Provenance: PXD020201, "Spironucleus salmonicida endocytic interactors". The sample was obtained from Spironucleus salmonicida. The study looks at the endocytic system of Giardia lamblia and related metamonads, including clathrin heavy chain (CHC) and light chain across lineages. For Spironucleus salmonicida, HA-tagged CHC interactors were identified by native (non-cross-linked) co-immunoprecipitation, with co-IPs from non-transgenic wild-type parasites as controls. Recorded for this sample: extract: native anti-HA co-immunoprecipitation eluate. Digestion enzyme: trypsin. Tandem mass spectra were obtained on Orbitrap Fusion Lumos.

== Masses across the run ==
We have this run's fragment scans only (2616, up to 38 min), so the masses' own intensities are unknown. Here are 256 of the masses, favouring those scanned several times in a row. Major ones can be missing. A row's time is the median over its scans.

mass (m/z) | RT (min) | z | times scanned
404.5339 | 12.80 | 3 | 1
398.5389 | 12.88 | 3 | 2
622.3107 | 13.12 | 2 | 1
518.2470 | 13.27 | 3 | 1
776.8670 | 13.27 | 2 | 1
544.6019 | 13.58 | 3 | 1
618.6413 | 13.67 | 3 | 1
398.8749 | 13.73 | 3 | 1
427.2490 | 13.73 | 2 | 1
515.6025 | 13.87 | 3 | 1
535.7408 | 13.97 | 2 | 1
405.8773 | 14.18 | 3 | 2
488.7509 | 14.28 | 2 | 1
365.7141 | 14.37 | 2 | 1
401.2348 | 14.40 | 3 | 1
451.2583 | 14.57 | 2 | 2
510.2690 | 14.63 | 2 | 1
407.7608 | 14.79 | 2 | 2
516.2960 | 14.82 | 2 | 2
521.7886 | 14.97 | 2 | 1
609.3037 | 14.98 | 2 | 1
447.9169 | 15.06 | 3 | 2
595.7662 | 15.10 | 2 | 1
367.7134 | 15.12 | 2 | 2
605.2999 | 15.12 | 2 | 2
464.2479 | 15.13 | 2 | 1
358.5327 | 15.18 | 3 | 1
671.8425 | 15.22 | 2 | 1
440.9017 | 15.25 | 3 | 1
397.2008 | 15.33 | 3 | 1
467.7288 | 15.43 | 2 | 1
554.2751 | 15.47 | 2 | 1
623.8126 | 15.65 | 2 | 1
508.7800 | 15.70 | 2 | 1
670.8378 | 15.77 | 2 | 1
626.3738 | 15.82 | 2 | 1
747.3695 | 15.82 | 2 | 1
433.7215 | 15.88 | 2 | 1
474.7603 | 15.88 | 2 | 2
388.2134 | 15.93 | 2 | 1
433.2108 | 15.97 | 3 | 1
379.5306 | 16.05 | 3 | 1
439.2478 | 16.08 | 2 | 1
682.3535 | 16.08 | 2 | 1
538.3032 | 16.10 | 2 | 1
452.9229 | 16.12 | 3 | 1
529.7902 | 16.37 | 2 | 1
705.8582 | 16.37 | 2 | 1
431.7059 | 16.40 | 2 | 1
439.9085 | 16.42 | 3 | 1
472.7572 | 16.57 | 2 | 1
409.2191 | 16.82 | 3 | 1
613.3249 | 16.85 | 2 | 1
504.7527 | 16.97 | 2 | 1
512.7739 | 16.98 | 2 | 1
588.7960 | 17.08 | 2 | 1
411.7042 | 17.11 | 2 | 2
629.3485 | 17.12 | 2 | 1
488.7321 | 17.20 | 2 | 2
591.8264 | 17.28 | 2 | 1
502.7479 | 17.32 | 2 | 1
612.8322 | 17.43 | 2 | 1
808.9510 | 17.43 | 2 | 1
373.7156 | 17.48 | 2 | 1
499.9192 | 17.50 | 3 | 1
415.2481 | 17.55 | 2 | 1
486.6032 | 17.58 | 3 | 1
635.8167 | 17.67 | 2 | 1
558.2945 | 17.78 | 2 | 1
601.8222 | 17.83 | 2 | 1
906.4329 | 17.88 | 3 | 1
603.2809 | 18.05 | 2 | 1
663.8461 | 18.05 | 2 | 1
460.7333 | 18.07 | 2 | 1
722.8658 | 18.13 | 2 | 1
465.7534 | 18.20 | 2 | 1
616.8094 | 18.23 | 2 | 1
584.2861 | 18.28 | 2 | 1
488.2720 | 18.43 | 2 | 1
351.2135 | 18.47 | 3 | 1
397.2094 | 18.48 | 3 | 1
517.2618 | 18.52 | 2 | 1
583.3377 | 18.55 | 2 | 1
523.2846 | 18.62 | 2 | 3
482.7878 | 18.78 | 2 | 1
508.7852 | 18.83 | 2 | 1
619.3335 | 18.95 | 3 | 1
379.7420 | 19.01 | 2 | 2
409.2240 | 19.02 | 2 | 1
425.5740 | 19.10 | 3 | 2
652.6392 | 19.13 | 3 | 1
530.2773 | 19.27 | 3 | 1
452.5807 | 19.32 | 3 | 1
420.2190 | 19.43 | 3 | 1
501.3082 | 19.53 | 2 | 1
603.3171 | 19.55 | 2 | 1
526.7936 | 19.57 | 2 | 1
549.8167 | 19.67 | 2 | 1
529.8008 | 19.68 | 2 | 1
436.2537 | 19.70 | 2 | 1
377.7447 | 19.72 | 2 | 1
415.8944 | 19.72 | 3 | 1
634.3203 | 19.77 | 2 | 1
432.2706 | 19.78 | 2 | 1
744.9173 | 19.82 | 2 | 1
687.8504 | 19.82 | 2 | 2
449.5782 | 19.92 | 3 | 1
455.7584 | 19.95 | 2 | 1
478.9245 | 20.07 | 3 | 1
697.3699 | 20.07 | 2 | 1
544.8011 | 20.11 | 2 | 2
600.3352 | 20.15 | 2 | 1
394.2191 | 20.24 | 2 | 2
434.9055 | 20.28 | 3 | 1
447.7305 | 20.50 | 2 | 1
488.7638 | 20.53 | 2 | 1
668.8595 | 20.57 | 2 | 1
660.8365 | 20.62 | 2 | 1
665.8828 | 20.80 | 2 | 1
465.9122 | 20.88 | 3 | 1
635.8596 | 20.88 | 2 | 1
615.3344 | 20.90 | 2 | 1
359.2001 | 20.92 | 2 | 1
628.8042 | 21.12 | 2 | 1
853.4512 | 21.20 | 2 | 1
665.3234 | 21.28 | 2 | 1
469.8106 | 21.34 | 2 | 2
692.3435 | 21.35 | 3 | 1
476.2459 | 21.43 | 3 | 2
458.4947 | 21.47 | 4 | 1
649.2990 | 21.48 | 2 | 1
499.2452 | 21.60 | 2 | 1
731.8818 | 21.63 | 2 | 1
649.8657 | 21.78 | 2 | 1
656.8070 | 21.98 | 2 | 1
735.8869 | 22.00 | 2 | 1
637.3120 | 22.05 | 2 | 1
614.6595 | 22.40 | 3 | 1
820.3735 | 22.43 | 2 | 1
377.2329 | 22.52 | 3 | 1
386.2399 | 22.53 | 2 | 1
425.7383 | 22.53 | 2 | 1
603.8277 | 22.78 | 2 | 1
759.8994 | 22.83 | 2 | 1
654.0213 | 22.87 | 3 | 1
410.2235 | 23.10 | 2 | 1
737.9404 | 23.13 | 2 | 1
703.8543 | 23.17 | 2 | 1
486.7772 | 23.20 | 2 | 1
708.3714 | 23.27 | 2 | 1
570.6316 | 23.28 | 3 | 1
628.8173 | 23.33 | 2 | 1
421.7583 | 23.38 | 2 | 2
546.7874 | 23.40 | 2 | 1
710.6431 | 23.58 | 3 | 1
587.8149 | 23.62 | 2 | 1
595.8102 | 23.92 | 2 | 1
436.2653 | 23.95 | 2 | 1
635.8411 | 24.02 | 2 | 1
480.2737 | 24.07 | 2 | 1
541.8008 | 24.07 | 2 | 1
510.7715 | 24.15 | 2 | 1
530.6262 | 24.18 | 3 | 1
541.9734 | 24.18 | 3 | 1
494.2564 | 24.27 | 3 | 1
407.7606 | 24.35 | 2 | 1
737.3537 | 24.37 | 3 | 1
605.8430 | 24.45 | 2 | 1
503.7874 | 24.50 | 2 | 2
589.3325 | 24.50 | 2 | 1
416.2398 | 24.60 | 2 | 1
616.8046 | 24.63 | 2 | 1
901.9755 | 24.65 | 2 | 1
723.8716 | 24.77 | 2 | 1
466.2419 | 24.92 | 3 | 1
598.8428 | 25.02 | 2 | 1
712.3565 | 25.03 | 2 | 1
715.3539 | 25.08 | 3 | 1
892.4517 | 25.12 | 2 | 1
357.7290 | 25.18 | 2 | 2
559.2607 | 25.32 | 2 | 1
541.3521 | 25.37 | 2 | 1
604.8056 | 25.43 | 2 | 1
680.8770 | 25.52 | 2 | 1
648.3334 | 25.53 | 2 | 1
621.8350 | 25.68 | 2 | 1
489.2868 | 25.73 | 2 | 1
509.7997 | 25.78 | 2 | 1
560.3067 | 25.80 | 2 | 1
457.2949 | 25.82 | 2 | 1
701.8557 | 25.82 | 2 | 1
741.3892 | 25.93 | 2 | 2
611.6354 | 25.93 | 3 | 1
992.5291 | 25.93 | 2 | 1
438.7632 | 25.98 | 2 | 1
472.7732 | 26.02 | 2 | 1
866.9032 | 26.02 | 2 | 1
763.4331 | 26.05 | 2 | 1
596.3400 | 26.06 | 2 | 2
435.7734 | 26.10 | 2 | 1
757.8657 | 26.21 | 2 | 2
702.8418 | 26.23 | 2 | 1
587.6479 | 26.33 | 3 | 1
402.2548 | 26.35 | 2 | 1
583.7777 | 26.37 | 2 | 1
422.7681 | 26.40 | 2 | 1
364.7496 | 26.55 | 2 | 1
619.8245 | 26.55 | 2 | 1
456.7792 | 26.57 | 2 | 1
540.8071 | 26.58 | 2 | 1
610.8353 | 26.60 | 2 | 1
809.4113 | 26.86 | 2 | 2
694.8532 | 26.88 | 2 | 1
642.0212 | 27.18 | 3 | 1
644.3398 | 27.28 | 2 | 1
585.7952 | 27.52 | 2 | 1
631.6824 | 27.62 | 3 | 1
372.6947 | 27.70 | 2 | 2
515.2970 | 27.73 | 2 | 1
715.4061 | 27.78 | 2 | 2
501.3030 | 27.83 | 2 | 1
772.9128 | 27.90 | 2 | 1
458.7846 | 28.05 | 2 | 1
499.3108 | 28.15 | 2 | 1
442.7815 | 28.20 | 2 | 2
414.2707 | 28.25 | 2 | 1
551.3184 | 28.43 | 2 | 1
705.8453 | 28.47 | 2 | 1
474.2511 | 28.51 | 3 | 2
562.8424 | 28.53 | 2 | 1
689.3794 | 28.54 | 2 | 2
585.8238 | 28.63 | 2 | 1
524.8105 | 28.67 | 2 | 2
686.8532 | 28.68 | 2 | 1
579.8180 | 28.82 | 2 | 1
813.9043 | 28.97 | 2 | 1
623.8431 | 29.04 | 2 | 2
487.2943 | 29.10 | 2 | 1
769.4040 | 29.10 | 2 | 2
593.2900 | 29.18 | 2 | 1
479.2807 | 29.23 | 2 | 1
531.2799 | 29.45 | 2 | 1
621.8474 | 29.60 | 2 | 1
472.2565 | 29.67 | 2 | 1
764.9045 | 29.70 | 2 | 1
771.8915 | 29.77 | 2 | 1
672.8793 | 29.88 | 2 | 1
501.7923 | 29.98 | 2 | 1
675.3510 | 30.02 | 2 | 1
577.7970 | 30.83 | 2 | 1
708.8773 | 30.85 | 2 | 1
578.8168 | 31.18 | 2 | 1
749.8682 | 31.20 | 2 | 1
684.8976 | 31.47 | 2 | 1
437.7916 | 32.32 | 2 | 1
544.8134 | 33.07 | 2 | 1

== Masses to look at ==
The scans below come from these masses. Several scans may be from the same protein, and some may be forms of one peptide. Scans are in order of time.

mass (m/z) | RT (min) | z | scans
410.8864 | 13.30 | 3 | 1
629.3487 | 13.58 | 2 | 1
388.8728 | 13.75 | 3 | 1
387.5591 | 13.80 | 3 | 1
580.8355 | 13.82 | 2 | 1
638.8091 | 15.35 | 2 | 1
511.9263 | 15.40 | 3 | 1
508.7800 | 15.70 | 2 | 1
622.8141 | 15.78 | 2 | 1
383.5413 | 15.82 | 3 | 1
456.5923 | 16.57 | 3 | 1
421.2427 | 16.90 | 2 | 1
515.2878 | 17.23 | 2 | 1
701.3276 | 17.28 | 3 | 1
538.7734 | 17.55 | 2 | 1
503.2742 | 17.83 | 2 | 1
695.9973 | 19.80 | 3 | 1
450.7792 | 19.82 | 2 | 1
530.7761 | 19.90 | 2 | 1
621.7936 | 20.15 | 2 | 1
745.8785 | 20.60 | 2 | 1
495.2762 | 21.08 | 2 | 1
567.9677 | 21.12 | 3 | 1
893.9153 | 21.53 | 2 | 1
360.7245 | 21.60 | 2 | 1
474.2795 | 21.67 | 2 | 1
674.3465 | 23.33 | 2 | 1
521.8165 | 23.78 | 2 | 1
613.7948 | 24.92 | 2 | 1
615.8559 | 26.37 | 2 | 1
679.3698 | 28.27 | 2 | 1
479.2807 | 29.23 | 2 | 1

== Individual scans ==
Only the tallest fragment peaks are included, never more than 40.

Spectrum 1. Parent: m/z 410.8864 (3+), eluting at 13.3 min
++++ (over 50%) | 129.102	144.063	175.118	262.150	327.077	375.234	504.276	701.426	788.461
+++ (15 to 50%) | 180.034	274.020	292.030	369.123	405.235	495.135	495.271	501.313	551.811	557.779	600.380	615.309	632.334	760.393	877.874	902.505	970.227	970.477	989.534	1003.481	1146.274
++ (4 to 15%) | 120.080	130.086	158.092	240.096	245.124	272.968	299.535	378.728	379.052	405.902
Call: VKNEQQEISR - 0.99
Source protein: Uncharacterized protein (SS50377_10288, V6LYM7)
Peak annotations:
y1-NH3: 158.092
y1: 175.118
y2-NH3: 245.124
y2: 262.150
y3: 375.234
y4: 504.276
y9-NH3^2+: 557.779
y5-NH3: 615.309
y5: 632.334
y6: 760.393
y8: 1003.481

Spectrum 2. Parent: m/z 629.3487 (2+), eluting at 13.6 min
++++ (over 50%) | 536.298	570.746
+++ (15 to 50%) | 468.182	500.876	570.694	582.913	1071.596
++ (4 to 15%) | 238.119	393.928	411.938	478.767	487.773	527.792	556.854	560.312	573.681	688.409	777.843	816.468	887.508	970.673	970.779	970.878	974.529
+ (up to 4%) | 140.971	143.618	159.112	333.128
Call: SVPSAQKSAVQR - 0.99
Source protein: Trichohyalin (SS50377_14980, V6LK84)
Peak annotations:
a2: 159.112
y9-H2O^2+: 478.767
y9^2+: 487.773
y10-NH3^2+: 527.792
y10^2+: 536.298
y5: 560.312
y6: 688.409
y7: 816.468
y8: 887.508
y9: 974.529
y10: 1071.596

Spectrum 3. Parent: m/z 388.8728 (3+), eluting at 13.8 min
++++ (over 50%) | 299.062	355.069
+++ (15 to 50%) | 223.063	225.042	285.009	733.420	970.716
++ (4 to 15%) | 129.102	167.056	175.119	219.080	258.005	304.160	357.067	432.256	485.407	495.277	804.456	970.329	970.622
Call: AAM(ox)AASTLKER - 0.99
Source protein: Intraflagellar transport protein 56 (SS50377_15403, V6LJJ6)
Peak annotations:
y1: 175.119
y2: 304.160
y3: 432.256
y6: 733.420
y7: 804.456

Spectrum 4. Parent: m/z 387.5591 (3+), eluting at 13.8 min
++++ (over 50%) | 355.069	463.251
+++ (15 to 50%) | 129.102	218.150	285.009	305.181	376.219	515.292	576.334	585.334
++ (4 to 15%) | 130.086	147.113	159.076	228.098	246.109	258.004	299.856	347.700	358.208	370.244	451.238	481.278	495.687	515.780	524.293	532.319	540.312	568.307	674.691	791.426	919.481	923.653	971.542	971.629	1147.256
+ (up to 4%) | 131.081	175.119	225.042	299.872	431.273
Call: IKQSQISASAK - 0.99
Source protein: Uncharacterized protein (SS50377_10288, V6LYM7)
Peak annotations:
y1-H2O: 129.102
y1-NH3: 130.086
int(SA-CO): 131.081
y1: 147.113
int(SA): 159.076
y2: 218.150
int(SAS-H2O): 228.098
int(SAS): 246.109
y3: 305.181
y4-H2O: 358.208
b3: 370.244
y4: 376.219
y9-H2O^2+: 451.238
y5: 463.251
y10-H2O^2+: 515.292
y10-NH3^2+: 515.780
y10^2+: 524.293
b5-NH3: 568.307
y6: 576.334
b5: 585.334
y8: 791.426
y9: 919.481

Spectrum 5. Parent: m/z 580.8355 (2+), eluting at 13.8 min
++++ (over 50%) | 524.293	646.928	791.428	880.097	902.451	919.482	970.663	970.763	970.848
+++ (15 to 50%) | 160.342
Same neutral mass as scan 4, at another charge and at about the same time. Shared peaks include scan 4's y8, y9 and y10^2+.
Call: IKQSQISASAK - 0.90
Source protein: Uncharacterized protein (SS50377_10288, V6LYM7)
Peak annotations:
y10^2+: 524.293
y8: 791.428
y9-NH3: 902.451
y9: 919.482

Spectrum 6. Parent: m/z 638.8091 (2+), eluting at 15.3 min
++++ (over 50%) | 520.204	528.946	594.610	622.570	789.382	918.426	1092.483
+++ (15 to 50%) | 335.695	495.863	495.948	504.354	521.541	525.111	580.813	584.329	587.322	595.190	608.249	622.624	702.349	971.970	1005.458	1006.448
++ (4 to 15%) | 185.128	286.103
Call: LASSESDNANLR - 0.99
Source protein: Protein of centriole 5 (SS50377_14100, V6LQX6)
Peak annotations:
b2: 185.128
y5: 587.322
y6: 702.349
y7: 789.382
y8: 918.426
y9: 1005.458
y10: 1092.483

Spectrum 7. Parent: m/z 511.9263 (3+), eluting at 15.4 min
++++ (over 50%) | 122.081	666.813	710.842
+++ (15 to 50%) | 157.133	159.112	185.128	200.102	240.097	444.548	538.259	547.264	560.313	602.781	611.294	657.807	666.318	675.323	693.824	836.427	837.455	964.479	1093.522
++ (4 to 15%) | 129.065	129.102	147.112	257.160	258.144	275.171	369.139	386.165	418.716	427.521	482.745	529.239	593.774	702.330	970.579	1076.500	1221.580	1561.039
Call: LAQQEQFEREQK - 0.99
Source protein: Trichohyalin (SS50377_14980, V6LK84)
Peak annotations:
y1-H2O: 129.102
y1: 147.112
a2: 157.133
b2: 185.128
int(AQ): 200.102
y2-H2O: 257.160
y2-NH3: 258.144
y2: 275.171
int(QQE): 386.165
y6^2+: 418.716
y7^2+: 482.745
y8-H2O^2+: 538.259
y8^2+: 547.264
y4: 560.313
y9-NH3^2+: 602.781
y9^2+: 611.294
y10-H2O^2+: 666.318
y10-NH3^2+: 666.813
y10^2+: 675.323
y11-NH3^2+: 702.330
y11^2+: 710.842
y6: 836.427
y7: 964.479
y8-NH3: 1076.500
y8: 1093.522
y9: 1221.580

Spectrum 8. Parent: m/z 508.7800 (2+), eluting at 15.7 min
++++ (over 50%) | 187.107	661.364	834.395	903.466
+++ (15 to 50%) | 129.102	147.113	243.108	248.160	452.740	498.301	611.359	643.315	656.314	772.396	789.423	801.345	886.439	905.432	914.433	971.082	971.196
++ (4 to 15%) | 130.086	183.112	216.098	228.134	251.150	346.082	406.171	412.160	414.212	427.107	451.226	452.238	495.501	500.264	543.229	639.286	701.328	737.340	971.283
Call: INQYHITK - 0.99
Source protein: Uncharacterized protein (SS50377_10288, V6LYM7)
Peak annotations:
y1-H2O: 129.102
y1-NH3: 130.086
y1: 147.113
b2: 228.134
int(NQ): 243.108
y2: 248.160
int(HI): 251.150
int(NQY): 406.171
int(YHI): 414.212
y7^2+: 452.238
y4: 498.301
parent-NH3^2+: 500.264
int(NQYH): 543.229
b5-NH3: 639.286
b5: 656.314
y5: 661.364
y6-NH3: 772.396
y6: 789.423
y7-NH3: 886.439
y7: 903.466

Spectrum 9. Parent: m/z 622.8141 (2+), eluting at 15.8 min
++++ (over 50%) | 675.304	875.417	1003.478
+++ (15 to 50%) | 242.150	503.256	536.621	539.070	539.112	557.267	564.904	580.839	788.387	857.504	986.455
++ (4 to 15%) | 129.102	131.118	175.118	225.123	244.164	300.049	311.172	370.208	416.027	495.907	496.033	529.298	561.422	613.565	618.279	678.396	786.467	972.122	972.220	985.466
Call: IQQSLGDQAER - 0.99
Source protein: Trichohyalin-plectin-homology domain-containing protein (SS50377_12923, V6LTF1)
Peak annotations:
y1: 175.118
b2-NH3: 225.123
b2: 242.150
b3: 370.208
y4: 503.256
y10-H2O^2+: 557.267
y5: 618.279
y6: 675.304
y7: 788.387
y8: 875.417
y9-H2O: 985.466
y9-NH3: 986.455
y9: 1003.478

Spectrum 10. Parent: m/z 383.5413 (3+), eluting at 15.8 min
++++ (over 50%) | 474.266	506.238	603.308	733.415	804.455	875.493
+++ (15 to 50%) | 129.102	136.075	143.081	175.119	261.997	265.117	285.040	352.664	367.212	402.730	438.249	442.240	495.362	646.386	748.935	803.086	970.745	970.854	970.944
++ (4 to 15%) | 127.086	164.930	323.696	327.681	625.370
Relative to scan 3, this peptide measures about 15.99 Da lighter. The peaks in common include that scan's y1, y6 and y7.
Call: AAMAASTLKER - 0.99
Source protein: Intraflagellar transport protein 56 (SS50377_15403, V6LJJ6)
Peak annotations:
b2: 143.081
y1: 175.119
y5^2+: 323.696
y6^2+: 367.212
y7^2+: 402.730
y8^2+: 438.249
y5: 646.386
y6: 733.415
y7: 804.455
y8: 875.493

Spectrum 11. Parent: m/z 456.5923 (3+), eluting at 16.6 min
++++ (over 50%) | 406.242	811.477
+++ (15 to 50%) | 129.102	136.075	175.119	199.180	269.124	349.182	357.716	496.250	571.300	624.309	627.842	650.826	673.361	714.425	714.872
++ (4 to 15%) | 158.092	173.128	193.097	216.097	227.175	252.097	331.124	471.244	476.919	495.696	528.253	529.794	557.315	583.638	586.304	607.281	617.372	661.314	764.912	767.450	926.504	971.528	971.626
Call: LLSQDPPKSVQR - 0.99
Source protein: Uncharacterized protein (SS50377_12684, V6LSH3)
Peak annotations:
y1-NH3: 158.092
y1: 175.119
a2: 199.180
int(SQ): 216.097
b2: 227.175
int(SQD): 331.124
y6^2+: 357.716
y7^2+: 406.242
y10^2+: 571.300
y5: 617.372
y11^2+: 627.842
y6: 714.425
y7: 811.477
y8: 926.504

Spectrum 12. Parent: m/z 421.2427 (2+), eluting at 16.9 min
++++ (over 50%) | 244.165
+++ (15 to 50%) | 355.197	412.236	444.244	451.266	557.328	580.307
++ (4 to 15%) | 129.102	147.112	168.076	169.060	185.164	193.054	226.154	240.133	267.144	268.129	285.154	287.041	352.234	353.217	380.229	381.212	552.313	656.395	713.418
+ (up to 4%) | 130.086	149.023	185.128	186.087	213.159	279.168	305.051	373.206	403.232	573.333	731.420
Call: QGVIAEPK - 0.99
Source protein: Outer dynein arm-docking complex subunit 4 (SS50377_18182, V6LDJ5)
Peak annotations:
y1-H2O: 129.102
y1-NH3: 130.086
y1: 147.112
b2-H2O: 168.076
b2-NH3: 169.060
int(IA): 185.128
int(VI-CO): 185.164
b2: 186.087
int(VI): 213.159
y2-H2O: 226.154
y2: 244.165
b3-H2O: 267.144
b3-NH3: 268.129
y5^2+: 279.168
b3: 285.154
y3-H2O: 355.197
y3: 373.206
b4-H2O: 380.229
b4-NH3: 381.212
parent-H2O^2+: 412.236
y4: 444.244
b5-H2O: 451.266
y5: 557.328
b6-H2O: 580.307
y6: 656.395
y7: 713.418

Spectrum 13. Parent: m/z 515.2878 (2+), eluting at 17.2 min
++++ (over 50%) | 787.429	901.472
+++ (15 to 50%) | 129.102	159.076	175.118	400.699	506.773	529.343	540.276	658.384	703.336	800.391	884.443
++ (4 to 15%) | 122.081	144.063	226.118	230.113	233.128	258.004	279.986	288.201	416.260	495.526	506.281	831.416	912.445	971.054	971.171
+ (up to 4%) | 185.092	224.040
Call: KNEELQLR - 0.99
Source protein: Trichohyalin (SS50377_14980, V6LK84)
Peak annotations:
y1: 175.118
b2-NH3: 226.118
y2: 288.201
y3: 416.260
parent-H2O^2+: 506.281
parent-NH3^2+: 506.773
y4: 529.343
y5: 658.384
y6: 787.429
y7-NH3: 884.443
y7: 901.472
Probable second peptide in the scan: TGAPYYTTR/2 at m/z 515.25, with b2 159.076, b3 230.113, y4 540.276, y5 703.336, y6 800.391

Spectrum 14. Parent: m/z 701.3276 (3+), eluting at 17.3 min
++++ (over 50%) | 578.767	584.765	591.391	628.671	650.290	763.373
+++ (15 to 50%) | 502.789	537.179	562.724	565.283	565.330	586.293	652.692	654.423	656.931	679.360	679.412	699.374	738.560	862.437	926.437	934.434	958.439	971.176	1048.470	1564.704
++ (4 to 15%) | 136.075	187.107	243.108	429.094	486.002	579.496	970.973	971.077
Call: VSSFRDNQNQYINNM(ox)QK - 0.90
Source protein: EF-hand domain-containing protein (SS50377_13926, V6LMN3)
Peak annotations:
imm Y: 136.075
b2: 187.107
y5-CH4SO: 586.293
y5: 650.290
y6-CH4SO: 699.374
y6: 763.373
y7-CH4SO: 862.437
y7: 926.437
b8: 934.434
y15^2+: 958.439
b9: 1048.470

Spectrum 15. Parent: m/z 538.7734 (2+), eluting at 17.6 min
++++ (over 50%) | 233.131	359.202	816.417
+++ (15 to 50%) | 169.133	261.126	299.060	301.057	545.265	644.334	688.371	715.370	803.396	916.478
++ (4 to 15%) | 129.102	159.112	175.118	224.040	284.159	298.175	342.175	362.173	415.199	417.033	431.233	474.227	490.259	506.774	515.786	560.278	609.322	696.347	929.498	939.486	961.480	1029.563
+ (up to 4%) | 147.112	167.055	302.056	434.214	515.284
Call: M(ox)ITAVADPSR - 0.99
Source protein: Small ribosomal subunit protein uS2 (SS50377_18542, V6LCN2)
Peak annotations:
y1: 175.118
a2: 233.131
b2: 261.126
b3-CH4SO: 298.175
y3-NH3: 342.175
y3: 359.202
b3: 362.173
b4-H2O: 415.199
y4: 474.227
parent-CH4SO^2+: 506.774
y5: 545.265
y6: 644.334
y7: 715.370
y8: 816.417
y9: 929.498

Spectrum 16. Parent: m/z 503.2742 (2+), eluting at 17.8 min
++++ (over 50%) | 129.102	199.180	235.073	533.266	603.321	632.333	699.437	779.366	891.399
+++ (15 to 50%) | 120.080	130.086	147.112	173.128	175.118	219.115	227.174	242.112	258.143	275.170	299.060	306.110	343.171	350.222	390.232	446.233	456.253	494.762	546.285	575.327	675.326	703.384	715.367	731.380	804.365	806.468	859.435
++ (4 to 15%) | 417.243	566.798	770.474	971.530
Call: LLM(ox)VSGNQK - 0.99
Source protein: Plastin (SS50377_15516, V6LJF9)
Peak annotations:
y1-H2O: 129.102
y1-NH3: 130.086
y1: 147.112
a2: 199.180
b2: 227.174
y2-NH3: 258.143
y2: 275.170
y4: 446.233
parent-NH3^2+: 494.762
y5: 533.266
y6: 632.333
y7-CH4SO: 715.367
y7: 779.366
b8: 859.435
Probable second peptide in the scan: LSEEEIER/2 at m/z 502.75, with y1 175.118, y3 417.243, y4 546.285, y5 675.326, y6 804.365, y7 891.399

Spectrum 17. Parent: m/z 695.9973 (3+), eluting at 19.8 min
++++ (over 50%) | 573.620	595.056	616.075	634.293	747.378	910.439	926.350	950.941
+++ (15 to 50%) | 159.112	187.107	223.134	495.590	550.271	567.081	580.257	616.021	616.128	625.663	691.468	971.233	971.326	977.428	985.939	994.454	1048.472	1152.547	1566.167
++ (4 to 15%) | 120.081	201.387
Against scan 14, the neutral mass is about 15.99 Da lighter. Recurring here: scan 14's b2 and b9. Shifted by that mass: scan 14's y5 to 634.293, y6 to 747.378, y7 to 910.439.
Call: VSSFRDNQNQYINNMQK - 0.90
Source protein: EF-hand domain-containing protein (SS50377_13926, V6LMN3)
Peak annotations:
imm F: 120.081
a2: 159.112
b2: 187.107
b10-NH3^2+: 580.257
y5: 634.293
y6: 747.378
y7: 910.439
b9: 1048.472
y9: 1152.547

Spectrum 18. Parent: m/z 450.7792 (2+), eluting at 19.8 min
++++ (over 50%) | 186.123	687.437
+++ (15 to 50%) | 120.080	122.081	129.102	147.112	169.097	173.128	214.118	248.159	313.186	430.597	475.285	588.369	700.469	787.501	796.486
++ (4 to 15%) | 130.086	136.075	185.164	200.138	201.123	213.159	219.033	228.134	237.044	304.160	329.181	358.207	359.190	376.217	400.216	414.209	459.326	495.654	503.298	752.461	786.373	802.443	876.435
Call: NVVLVQTK - 0.99
Source protein: Plastin (SS50377_15516, V6LJF9)
Peak annotations:
y1-H2O: 129.102
y1-NH3: 130.086
y1: 147.112
int(VL-CO): 185.164
a2: 186.123
int(VQ-CO): 200.138
int(VL): 213.159
b2: 214.118
int(VQ): 228.134
y2: 248.159
b3: 313.186
int(VQT): 329.181
y3-H2O: 358.207
y3-NH3: 359.190
y3: 376.217
y4: 475.285
y5: 588.369
y6: 687.437

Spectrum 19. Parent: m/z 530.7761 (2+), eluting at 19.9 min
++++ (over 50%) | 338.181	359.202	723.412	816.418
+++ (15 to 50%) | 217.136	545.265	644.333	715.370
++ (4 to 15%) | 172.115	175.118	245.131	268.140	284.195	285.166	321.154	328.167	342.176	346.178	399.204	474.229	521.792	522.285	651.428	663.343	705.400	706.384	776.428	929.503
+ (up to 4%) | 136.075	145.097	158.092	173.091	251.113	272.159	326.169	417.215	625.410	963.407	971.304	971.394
Compared with scan 15, this peptide measures about 15.99 Da lighter. The peaks in common include scan 15's y1, y3, y4, y5, y6, y7, y8 and y9. Moved by the same mass: scan 15's b2 to 245.131, b3 to 346.178.
Call: MITAVADPSR - 0.99
Source protein: Small ribosomal subunit protein uS2 (SS50377_18542, V6LCN2)
Peak annotations:
int(TA-CO): 145.097
y1-NH3: 158.092
int(TA): 173.091
y1: 175.118
a2: 217.136
b2: 245.131
int(TAV): 272.159
b3-H2O: 328.167
y3-NH3: 342.176
b3: 346.178
y3: 359.202
b4-H2O: 399.204
b4: 417.215
y4: 474.229
y5: 545.265
y6: 644.333
y7: 715.370
y8: 816.418
y9: 929.503

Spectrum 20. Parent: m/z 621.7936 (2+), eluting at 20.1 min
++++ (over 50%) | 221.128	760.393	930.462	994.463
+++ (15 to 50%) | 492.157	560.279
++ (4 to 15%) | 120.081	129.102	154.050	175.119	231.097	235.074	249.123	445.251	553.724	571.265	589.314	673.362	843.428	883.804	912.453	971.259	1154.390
Call: TFSM(ox)SLDQAAR - 0.99
Source protein: phenylalanine--tRNA ligase (SS50377_12278, V6LSD9)
Peak annotations:
imm F: 120.081
y1: 175.119
a2: 221.128
int(SM(ox)): 235.074
b2: 249.123
y4: 445.251
y5: 560.279
y10^2+: 571.265
y6: 673.362
y7: 760.393
y8-CH4SO: 843.428
y9-CH4SO: 930.462
y9: 994.463

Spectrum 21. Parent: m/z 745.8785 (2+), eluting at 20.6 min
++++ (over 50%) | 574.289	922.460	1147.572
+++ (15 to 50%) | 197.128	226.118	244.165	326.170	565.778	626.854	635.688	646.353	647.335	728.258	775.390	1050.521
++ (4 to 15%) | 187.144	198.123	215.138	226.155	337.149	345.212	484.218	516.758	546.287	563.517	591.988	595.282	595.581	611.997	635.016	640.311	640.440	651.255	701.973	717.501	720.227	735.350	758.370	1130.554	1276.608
Call: LTEPQFQTSNTPK - 0.99
Source protein: EF-hand domain-containing protein (SS50377_13926, V6LMN3)
Peak annotations:
a2: 187.144
b2-H2O: 197.128
int(PQ-CO): 198.123
b2: 215.138
int(PQ): 226.118
y2-H2O: 226.155
y2: 244.165
b3-H2O: 326.170
y3: 345.212
y9-H2O^2+: 516.758
y5: 546.287
y10-NH3^2+: 565.778
y10^2+: 574.289
y6: 647.335
y7-NH3: 758.370
y7: 775.390
y8: 922.460
y9: 1050.521
y10-NH3: 1130.554
y10: 1147.572
y11: 1276.608

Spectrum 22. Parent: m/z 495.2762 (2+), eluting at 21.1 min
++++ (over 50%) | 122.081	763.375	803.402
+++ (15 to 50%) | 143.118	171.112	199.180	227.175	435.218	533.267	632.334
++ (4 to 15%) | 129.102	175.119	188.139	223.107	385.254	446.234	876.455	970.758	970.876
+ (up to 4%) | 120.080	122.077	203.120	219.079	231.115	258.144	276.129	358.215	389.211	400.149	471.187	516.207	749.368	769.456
Relative to scan 16, the neutral mass is about 16.00 Da lighter. Shared peaks include that scan's b2, y4, y5 and y6. Shifted by that mass: that scan's y7 to 763.375.
Call: LLMVSGNQK - 0.99
Source protein: Plastin (SS50377_15516, V6LJF9)
Peak annotations:
y1-H2O: 129.102
a2: 199.180
int(MV-CO): 203.120
b2: 227.175
int(MV): 231.115
y2-NH3: 258.144
b3: 358.215
y3: 389.211
y4: 446.234
y5: 533.267
y6: 632.334
y7: 763.375
y8: 876.455

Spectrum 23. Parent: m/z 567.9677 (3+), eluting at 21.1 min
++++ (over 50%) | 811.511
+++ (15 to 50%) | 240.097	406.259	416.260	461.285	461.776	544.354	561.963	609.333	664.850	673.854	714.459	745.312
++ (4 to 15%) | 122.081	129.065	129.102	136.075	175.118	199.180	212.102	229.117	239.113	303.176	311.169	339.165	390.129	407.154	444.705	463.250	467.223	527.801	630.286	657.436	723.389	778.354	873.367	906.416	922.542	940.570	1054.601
Call: QQVEYDQPGLKLQR - 0.99
Source protein: EF-hand domain-containing protein (SS50377_13926, V6LMN3)
Peak annotations:
imm Y: 136.075
y1: 175.118
int(VE): 229.117
b2-H2O: 239.113
b2-NH3: 240.097
y2: 303.176
b3-NH3: 339.165
y7^2+: 406.259
int(YDQ): 407.154
y3: 416.260
y8-NH3^2+: 461.776
b4-H2O: 467.223
y9^2+: 527.801
y4: 544.354
parent-H2O^3+: 561.963
y10^2+: 609.333
b5-H2O: 630.286
y5: 657.436
y11-H2O^2+: 664.850
y11^2+: 673.854
y6: 714.459
y12^2+: 723.389
b6-H2O: 745.312
y7: 811.511
b7-H2O: 873.367
y8-NH3: 922.542
y9: 1054.601

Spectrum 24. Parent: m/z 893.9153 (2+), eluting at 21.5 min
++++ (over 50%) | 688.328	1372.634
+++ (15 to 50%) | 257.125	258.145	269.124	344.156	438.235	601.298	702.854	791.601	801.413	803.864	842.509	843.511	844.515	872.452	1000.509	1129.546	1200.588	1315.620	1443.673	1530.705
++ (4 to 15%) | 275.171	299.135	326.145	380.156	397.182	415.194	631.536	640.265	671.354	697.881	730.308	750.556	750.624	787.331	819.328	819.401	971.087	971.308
Call: AGQSAGDAEQAISYYQK - 0.99
Source protein: Outer dynein arm-docking complex subunit 4 (SS50377_18182, V6LDJ5)
Peak annotations:
b3: 257.125
y2-NH3: 258.145
y2: 275.171
b4-H2O: 326.145
b4: 344.156
b5-H2O: 397.182
b5: 415.194
y3: 438.235
y4: 601.298
b8-H2O: 640.265
y5: 688.328
y6: 801.413
y7: 872.452
y8: 1000.509
y9: 1129.546
y10: 1200.588
y11: 1315.620
y12: 1372.634
y13: 1443.673
y14: 1530.705

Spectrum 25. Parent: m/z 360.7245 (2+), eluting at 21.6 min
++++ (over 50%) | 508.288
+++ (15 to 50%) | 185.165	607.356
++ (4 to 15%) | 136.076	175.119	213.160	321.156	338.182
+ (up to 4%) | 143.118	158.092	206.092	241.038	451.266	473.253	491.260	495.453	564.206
Call: no reliable match

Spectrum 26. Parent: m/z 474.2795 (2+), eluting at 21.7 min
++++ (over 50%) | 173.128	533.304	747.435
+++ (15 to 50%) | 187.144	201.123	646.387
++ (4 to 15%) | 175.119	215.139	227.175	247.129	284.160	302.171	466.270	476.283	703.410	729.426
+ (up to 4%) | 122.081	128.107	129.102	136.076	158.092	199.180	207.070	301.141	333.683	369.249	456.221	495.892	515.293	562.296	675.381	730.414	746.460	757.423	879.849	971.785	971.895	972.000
Call: TVTIGSTLR - 0.99
Source protein: phenylalanine--tRNA ligase (SS50377_12278, V6LSD9)
Peak annotations:
y1-NH3: 158.092
a2: 173.128
y1: 175.119
int(TI-CO): 187.144
b2: 201.123
int(TI): 215.139
b3-H2O: 284.160
b3: 302.171
y4: 476.283
y5-H2O: 515.293
y5: 533.304
y6: 646.387
y7-H2O: 729.426
y7-NH3: 730.414
y7: 747.435

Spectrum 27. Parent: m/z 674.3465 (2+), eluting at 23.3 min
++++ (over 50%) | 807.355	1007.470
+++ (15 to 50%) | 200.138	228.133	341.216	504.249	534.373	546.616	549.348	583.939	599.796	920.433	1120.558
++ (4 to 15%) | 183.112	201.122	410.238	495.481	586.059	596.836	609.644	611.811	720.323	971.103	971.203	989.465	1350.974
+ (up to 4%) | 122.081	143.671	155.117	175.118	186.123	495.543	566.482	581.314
Call: NLISISTDSNQR - 0.99
Source protein: Cilia- and flagella-associated protein 52 (SS50377_19120, V6LAZ7)
Peak annotations:
y1: 175.118
int(IS-H2O): 183.112
a2: 200.138
int(IS): 201.122
b2: 228.133
b3: 341.216
b4-H2O: 410.238
y4: 504.249
y6: 720.323
y7: 807.355
y8: 920.433
y9-H2O: 989.465
y9: 1007.470
y10: 1120.558

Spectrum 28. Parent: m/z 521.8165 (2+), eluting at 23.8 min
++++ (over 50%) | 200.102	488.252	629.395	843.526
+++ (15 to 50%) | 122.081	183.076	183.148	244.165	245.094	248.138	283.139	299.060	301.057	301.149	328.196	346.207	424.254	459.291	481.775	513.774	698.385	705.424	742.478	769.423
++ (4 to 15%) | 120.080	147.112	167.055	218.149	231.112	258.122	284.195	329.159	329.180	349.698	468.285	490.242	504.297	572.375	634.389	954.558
Call: AQTLGLIQAK - 0.99
Source protein: Trichohyalin (SS50377_14980, V6LK84)
Peak annotations:
y1: 147.112
b2-NH3: 183.076
b2: 200.102
y2: 218.149
b3-H2O: 283.139
int(LGL): 284.195
b3: 301.149
y3-H2O: 328.196
y3-NH3: 329.180
y3: 346.207
y4: 459.291
y5: 572.375
y6: 629.395
y7: 742.478
y8: 843.526
y9-NH3: 954.558

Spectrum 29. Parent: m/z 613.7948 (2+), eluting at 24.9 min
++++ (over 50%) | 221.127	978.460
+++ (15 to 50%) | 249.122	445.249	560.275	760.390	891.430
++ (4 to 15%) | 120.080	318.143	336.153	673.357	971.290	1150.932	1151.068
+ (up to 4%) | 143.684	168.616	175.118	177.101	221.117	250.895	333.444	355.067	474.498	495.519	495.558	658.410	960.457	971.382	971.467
Against scan 20, the neutral mass is about 16.00 Da lighter. Shared peaks include scan 20's b2, y1, y4, y5, y6 and y7. Shifted by that mass: scan 20's y9 to 978.460.
Call: TFSMSLDQAAR - 0.99
Source protein: phenylalanine--tRNA ligase (SS50377_12278, V6LSD9)
Peak annotations:
imm F: 120.080
y1: 175.118
a2: 221.127
b2: 249.122
b3-H2O: 318.143
b3: 336.153
y4: 445.249
y5: 560.275
y6: 673.357
y7: 760.390
y8: 891.430
y9-H2O: 960.457
y9: 978.460

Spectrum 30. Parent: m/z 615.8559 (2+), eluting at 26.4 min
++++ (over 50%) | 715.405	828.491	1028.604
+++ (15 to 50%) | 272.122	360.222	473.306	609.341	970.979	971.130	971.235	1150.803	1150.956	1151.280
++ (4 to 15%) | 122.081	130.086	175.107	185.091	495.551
Call: TTSLLNQINVK - 0.99
Source protein: MutS domain-containing protein (SS50377_16634, V6LGD9)
Peak annotations:
y1-NH3: 130.086
a2: 175.107
b2-H2O: 185.091
b3-H2O: 272.122
y3: 360.222
y4: 473.306
y6: 715.405
y7: 828.491
y9: 1028.604

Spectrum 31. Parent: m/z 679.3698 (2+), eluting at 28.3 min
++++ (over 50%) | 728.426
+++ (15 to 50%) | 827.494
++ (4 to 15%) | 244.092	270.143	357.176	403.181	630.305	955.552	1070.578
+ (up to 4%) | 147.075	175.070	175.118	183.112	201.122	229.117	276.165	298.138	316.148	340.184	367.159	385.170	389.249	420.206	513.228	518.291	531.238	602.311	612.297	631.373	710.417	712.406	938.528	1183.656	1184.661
Call: SSLDQVPLELTR - 0.99
Source protein: Outer dynein arm-docking complex subunit 4 (SS50377_18182, V6LDJ5)
Peak annotations:
a2: 147.075
b2: 175.070
y1: 175.118
int(SL-H2O): 183.112
int(SL): 201.122
int(LD): 229.117
int(DQ): 244.092
b3-H2O: 270.143
y2: 276.165
int(SLD-H2O): 298.138
int(SLD): 316.148
int(PLE): 340.184
int(LDQ): 357.176
b4-H2O: 385.170
y3: 389.249
b4: 403.181
b5-H2O: 513.228
y4: 518.291
b5: 531.238
a6: 602.311
b6-H2O: 612.297
b6: 630.305
y5: 631.373
y6-H2O: 710.417
y6: 728.426
y7: 827.494
y8-NH3: 938.528
y8: 955.552
y9: 1070.578
y10: 1183.656
y10 M+1: 1184.661

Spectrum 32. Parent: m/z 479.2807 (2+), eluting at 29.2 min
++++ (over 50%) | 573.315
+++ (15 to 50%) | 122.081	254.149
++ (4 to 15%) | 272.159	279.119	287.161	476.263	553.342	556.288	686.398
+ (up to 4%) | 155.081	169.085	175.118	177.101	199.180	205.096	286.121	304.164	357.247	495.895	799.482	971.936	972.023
Call: ASLIPGMLR - 0.99
Source protein: phenylalanine--tRNA ligase (SS50377_12278, V6LSD9)
Peak annotations:
int(PG): 155.081
y1: 175.118
b3-H2O: 254.149
b3: 272.159
int(PGM): 286.121
y5^2+: 287.161
y4: 476.263
y5-NH3: 556.288
y5: 573.315
y6: 686.398
y7: 799.482

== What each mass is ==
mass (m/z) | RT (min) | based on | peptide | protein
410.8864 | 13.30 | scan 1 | VKNEQQEISR | Uncharacterized protein (V6LYM7)
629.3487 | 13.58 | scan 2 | SVPSAQKSAVQR | Trichohyalin (V6LK84)
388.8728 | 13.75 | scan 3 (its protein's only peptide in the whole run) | AAM(ox)AASTLKER | Intraflagellar transport protein 56 (V6LJJ6) (rests on one peptide)
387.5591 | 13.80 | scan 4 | IKQSQISASAK | Uncharacterized protein (V6LYM7)
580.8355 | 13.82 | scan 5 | IKQSQISASAK | Uncharacterized protein (V6LYM7)
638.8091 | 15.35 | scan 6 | LASSESDNANLR | Protein of centriole 5 (V6LQX6)
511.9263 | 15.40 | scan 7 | LAQQEQFEREQK | Trichohyalin (V6LK84)
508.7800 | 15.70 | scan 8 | INQYHITK | Uncharacterized protein (V6LYM7)
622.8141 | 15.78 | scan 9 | IQQSLGDQAER | Trichohyalin-plectin-homology domain-containing protein (V6LTF1)
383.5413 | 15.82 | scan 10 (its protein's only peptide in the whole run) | AAMAASTLKER | Intraflagellar transport protein 56 (V6LJJ6) (rests on one peptide)
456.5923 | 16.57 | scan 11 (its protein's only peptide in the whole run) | LLSQDPPKSVQR | Uncharacterized protein (V6LSH3) (rests on one peptide)
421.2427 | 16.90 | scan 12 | QGVIAEPK | Outer dynein arm-docking complex subunit 4 (V6LDJ5)
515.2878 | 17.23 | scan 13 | KNEELQLR | Trichohyalin (V6LK84)
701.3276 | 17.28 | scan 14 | VSSFRDNQNQYINNM(ox)QK | EF-hand domain-containing protein (V6LMN3)
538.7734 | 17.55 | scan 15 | M(ox)ITAVADPSR | Small ribosomal subunit protein uS2 (V6LCN2)
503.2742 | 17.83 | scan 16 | LLM(ox)VSGNQK | Plastin (V6LJF9)
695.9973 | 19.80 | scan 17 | VSSFRDNQNQYINNMQK | EF-hand domain-containing protein (V6LMN3)
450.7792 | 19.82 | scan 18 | NVVLVQTK | Plastin (V6LJF9)
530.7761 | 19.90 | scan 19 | MITAVADPSR | Small ribosomal subunit protein uS2 (V6LCN2)
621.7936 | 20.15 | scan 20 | TFSM(ox)SLDQAAR | phenylalanine--tRNA ligase (V6LSD9)
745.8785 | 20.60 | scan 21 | LTEPQFQTSNTPK | EF-hand domain-containing protein (V6LMN3)
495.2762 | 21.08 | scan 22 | LLMVSGNQK | Plastin (V6LJF9)
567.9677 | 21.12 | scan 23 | QQVEYDQPGLKLQR | EF-hand domain-containing protein (V6LMN3)
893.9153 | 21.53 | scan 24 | AGQSAGDAEQAISYYQK | Outer dynein arm-docking complex subunit 4 (V6LDJ5)
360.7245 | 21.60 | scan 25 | unlabelled | -
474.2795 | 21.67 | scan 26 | TVTIGSTLR | phenylalanine--tRNA ligase (V6LSD9)
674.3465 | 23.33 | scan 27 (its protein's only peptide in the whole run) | NLISISTDSNQR | Cilia- and flagella-associated protein 52 (V6LAZ7) (rests on one peptide)
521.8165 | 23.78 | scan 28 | AQTLGLIQAK | Trichohyalin (V6LK84)
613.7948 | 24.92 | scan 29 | TFSMSLDQAAR | phenylalanine--tRNA ligase (V6LSD9)
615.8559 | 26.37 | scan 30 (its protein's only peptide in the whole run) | TTSLLNQINVK | MutS domain-containing protein (V6LGD9) (rests on one peptide)
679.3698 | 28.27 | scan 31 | SSLDQVPLELTR | Outer dynein arm-docking complex subunit 4 (V6LDJ5)
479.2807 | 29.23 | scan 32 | ASLIPGMLR | phenylalanine--tRNA ligase (V6LSD9)

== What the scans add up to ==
- Scans 1, 4, 5 and 8: 3 peptides of Uncharacterized protein (SS50377_10288, V6LYM7). These scans cover residues 133-143, 155-164 and 279-286 of its 680 residues.
- Scans 2, 7, 13 and 28: 4 peptides of Trichohyalin (SS50377_14980, V6LK84). These scans cover residues 154-161, 412-423, 443-452 and 495-506 of its 587 residues.
- Scans 12, 24 and 31: 3 peptides of Outer dynein arm-docking complex subunit 4 (SS50377_18182, V6LDJ5). These scans cover residues 208-215, 332-343 and 429-445 of its 596 residues.
- Scans 14, 17, 21 and 23: 3 peptides of EF-hand domain-containing protein (SS50377_13926, V6LMN3). These scans cover residues 249-262, 354-366 and 580-596 of its 731 residues.
- Scans 16, 18 and 22: 2 peptides of Plastin (SS50377_15516, V6LJF9). These scans cover residues 393-401 and 514-521 of its 893 residues.
- Scans 20, 26, 29 and 32: 3 peptides of phenylalanine--tRNA ligase (SS50377_12278, V6LSD9). These scans cover residues 302-312, 381-389 and 442-450 of its 568 residues.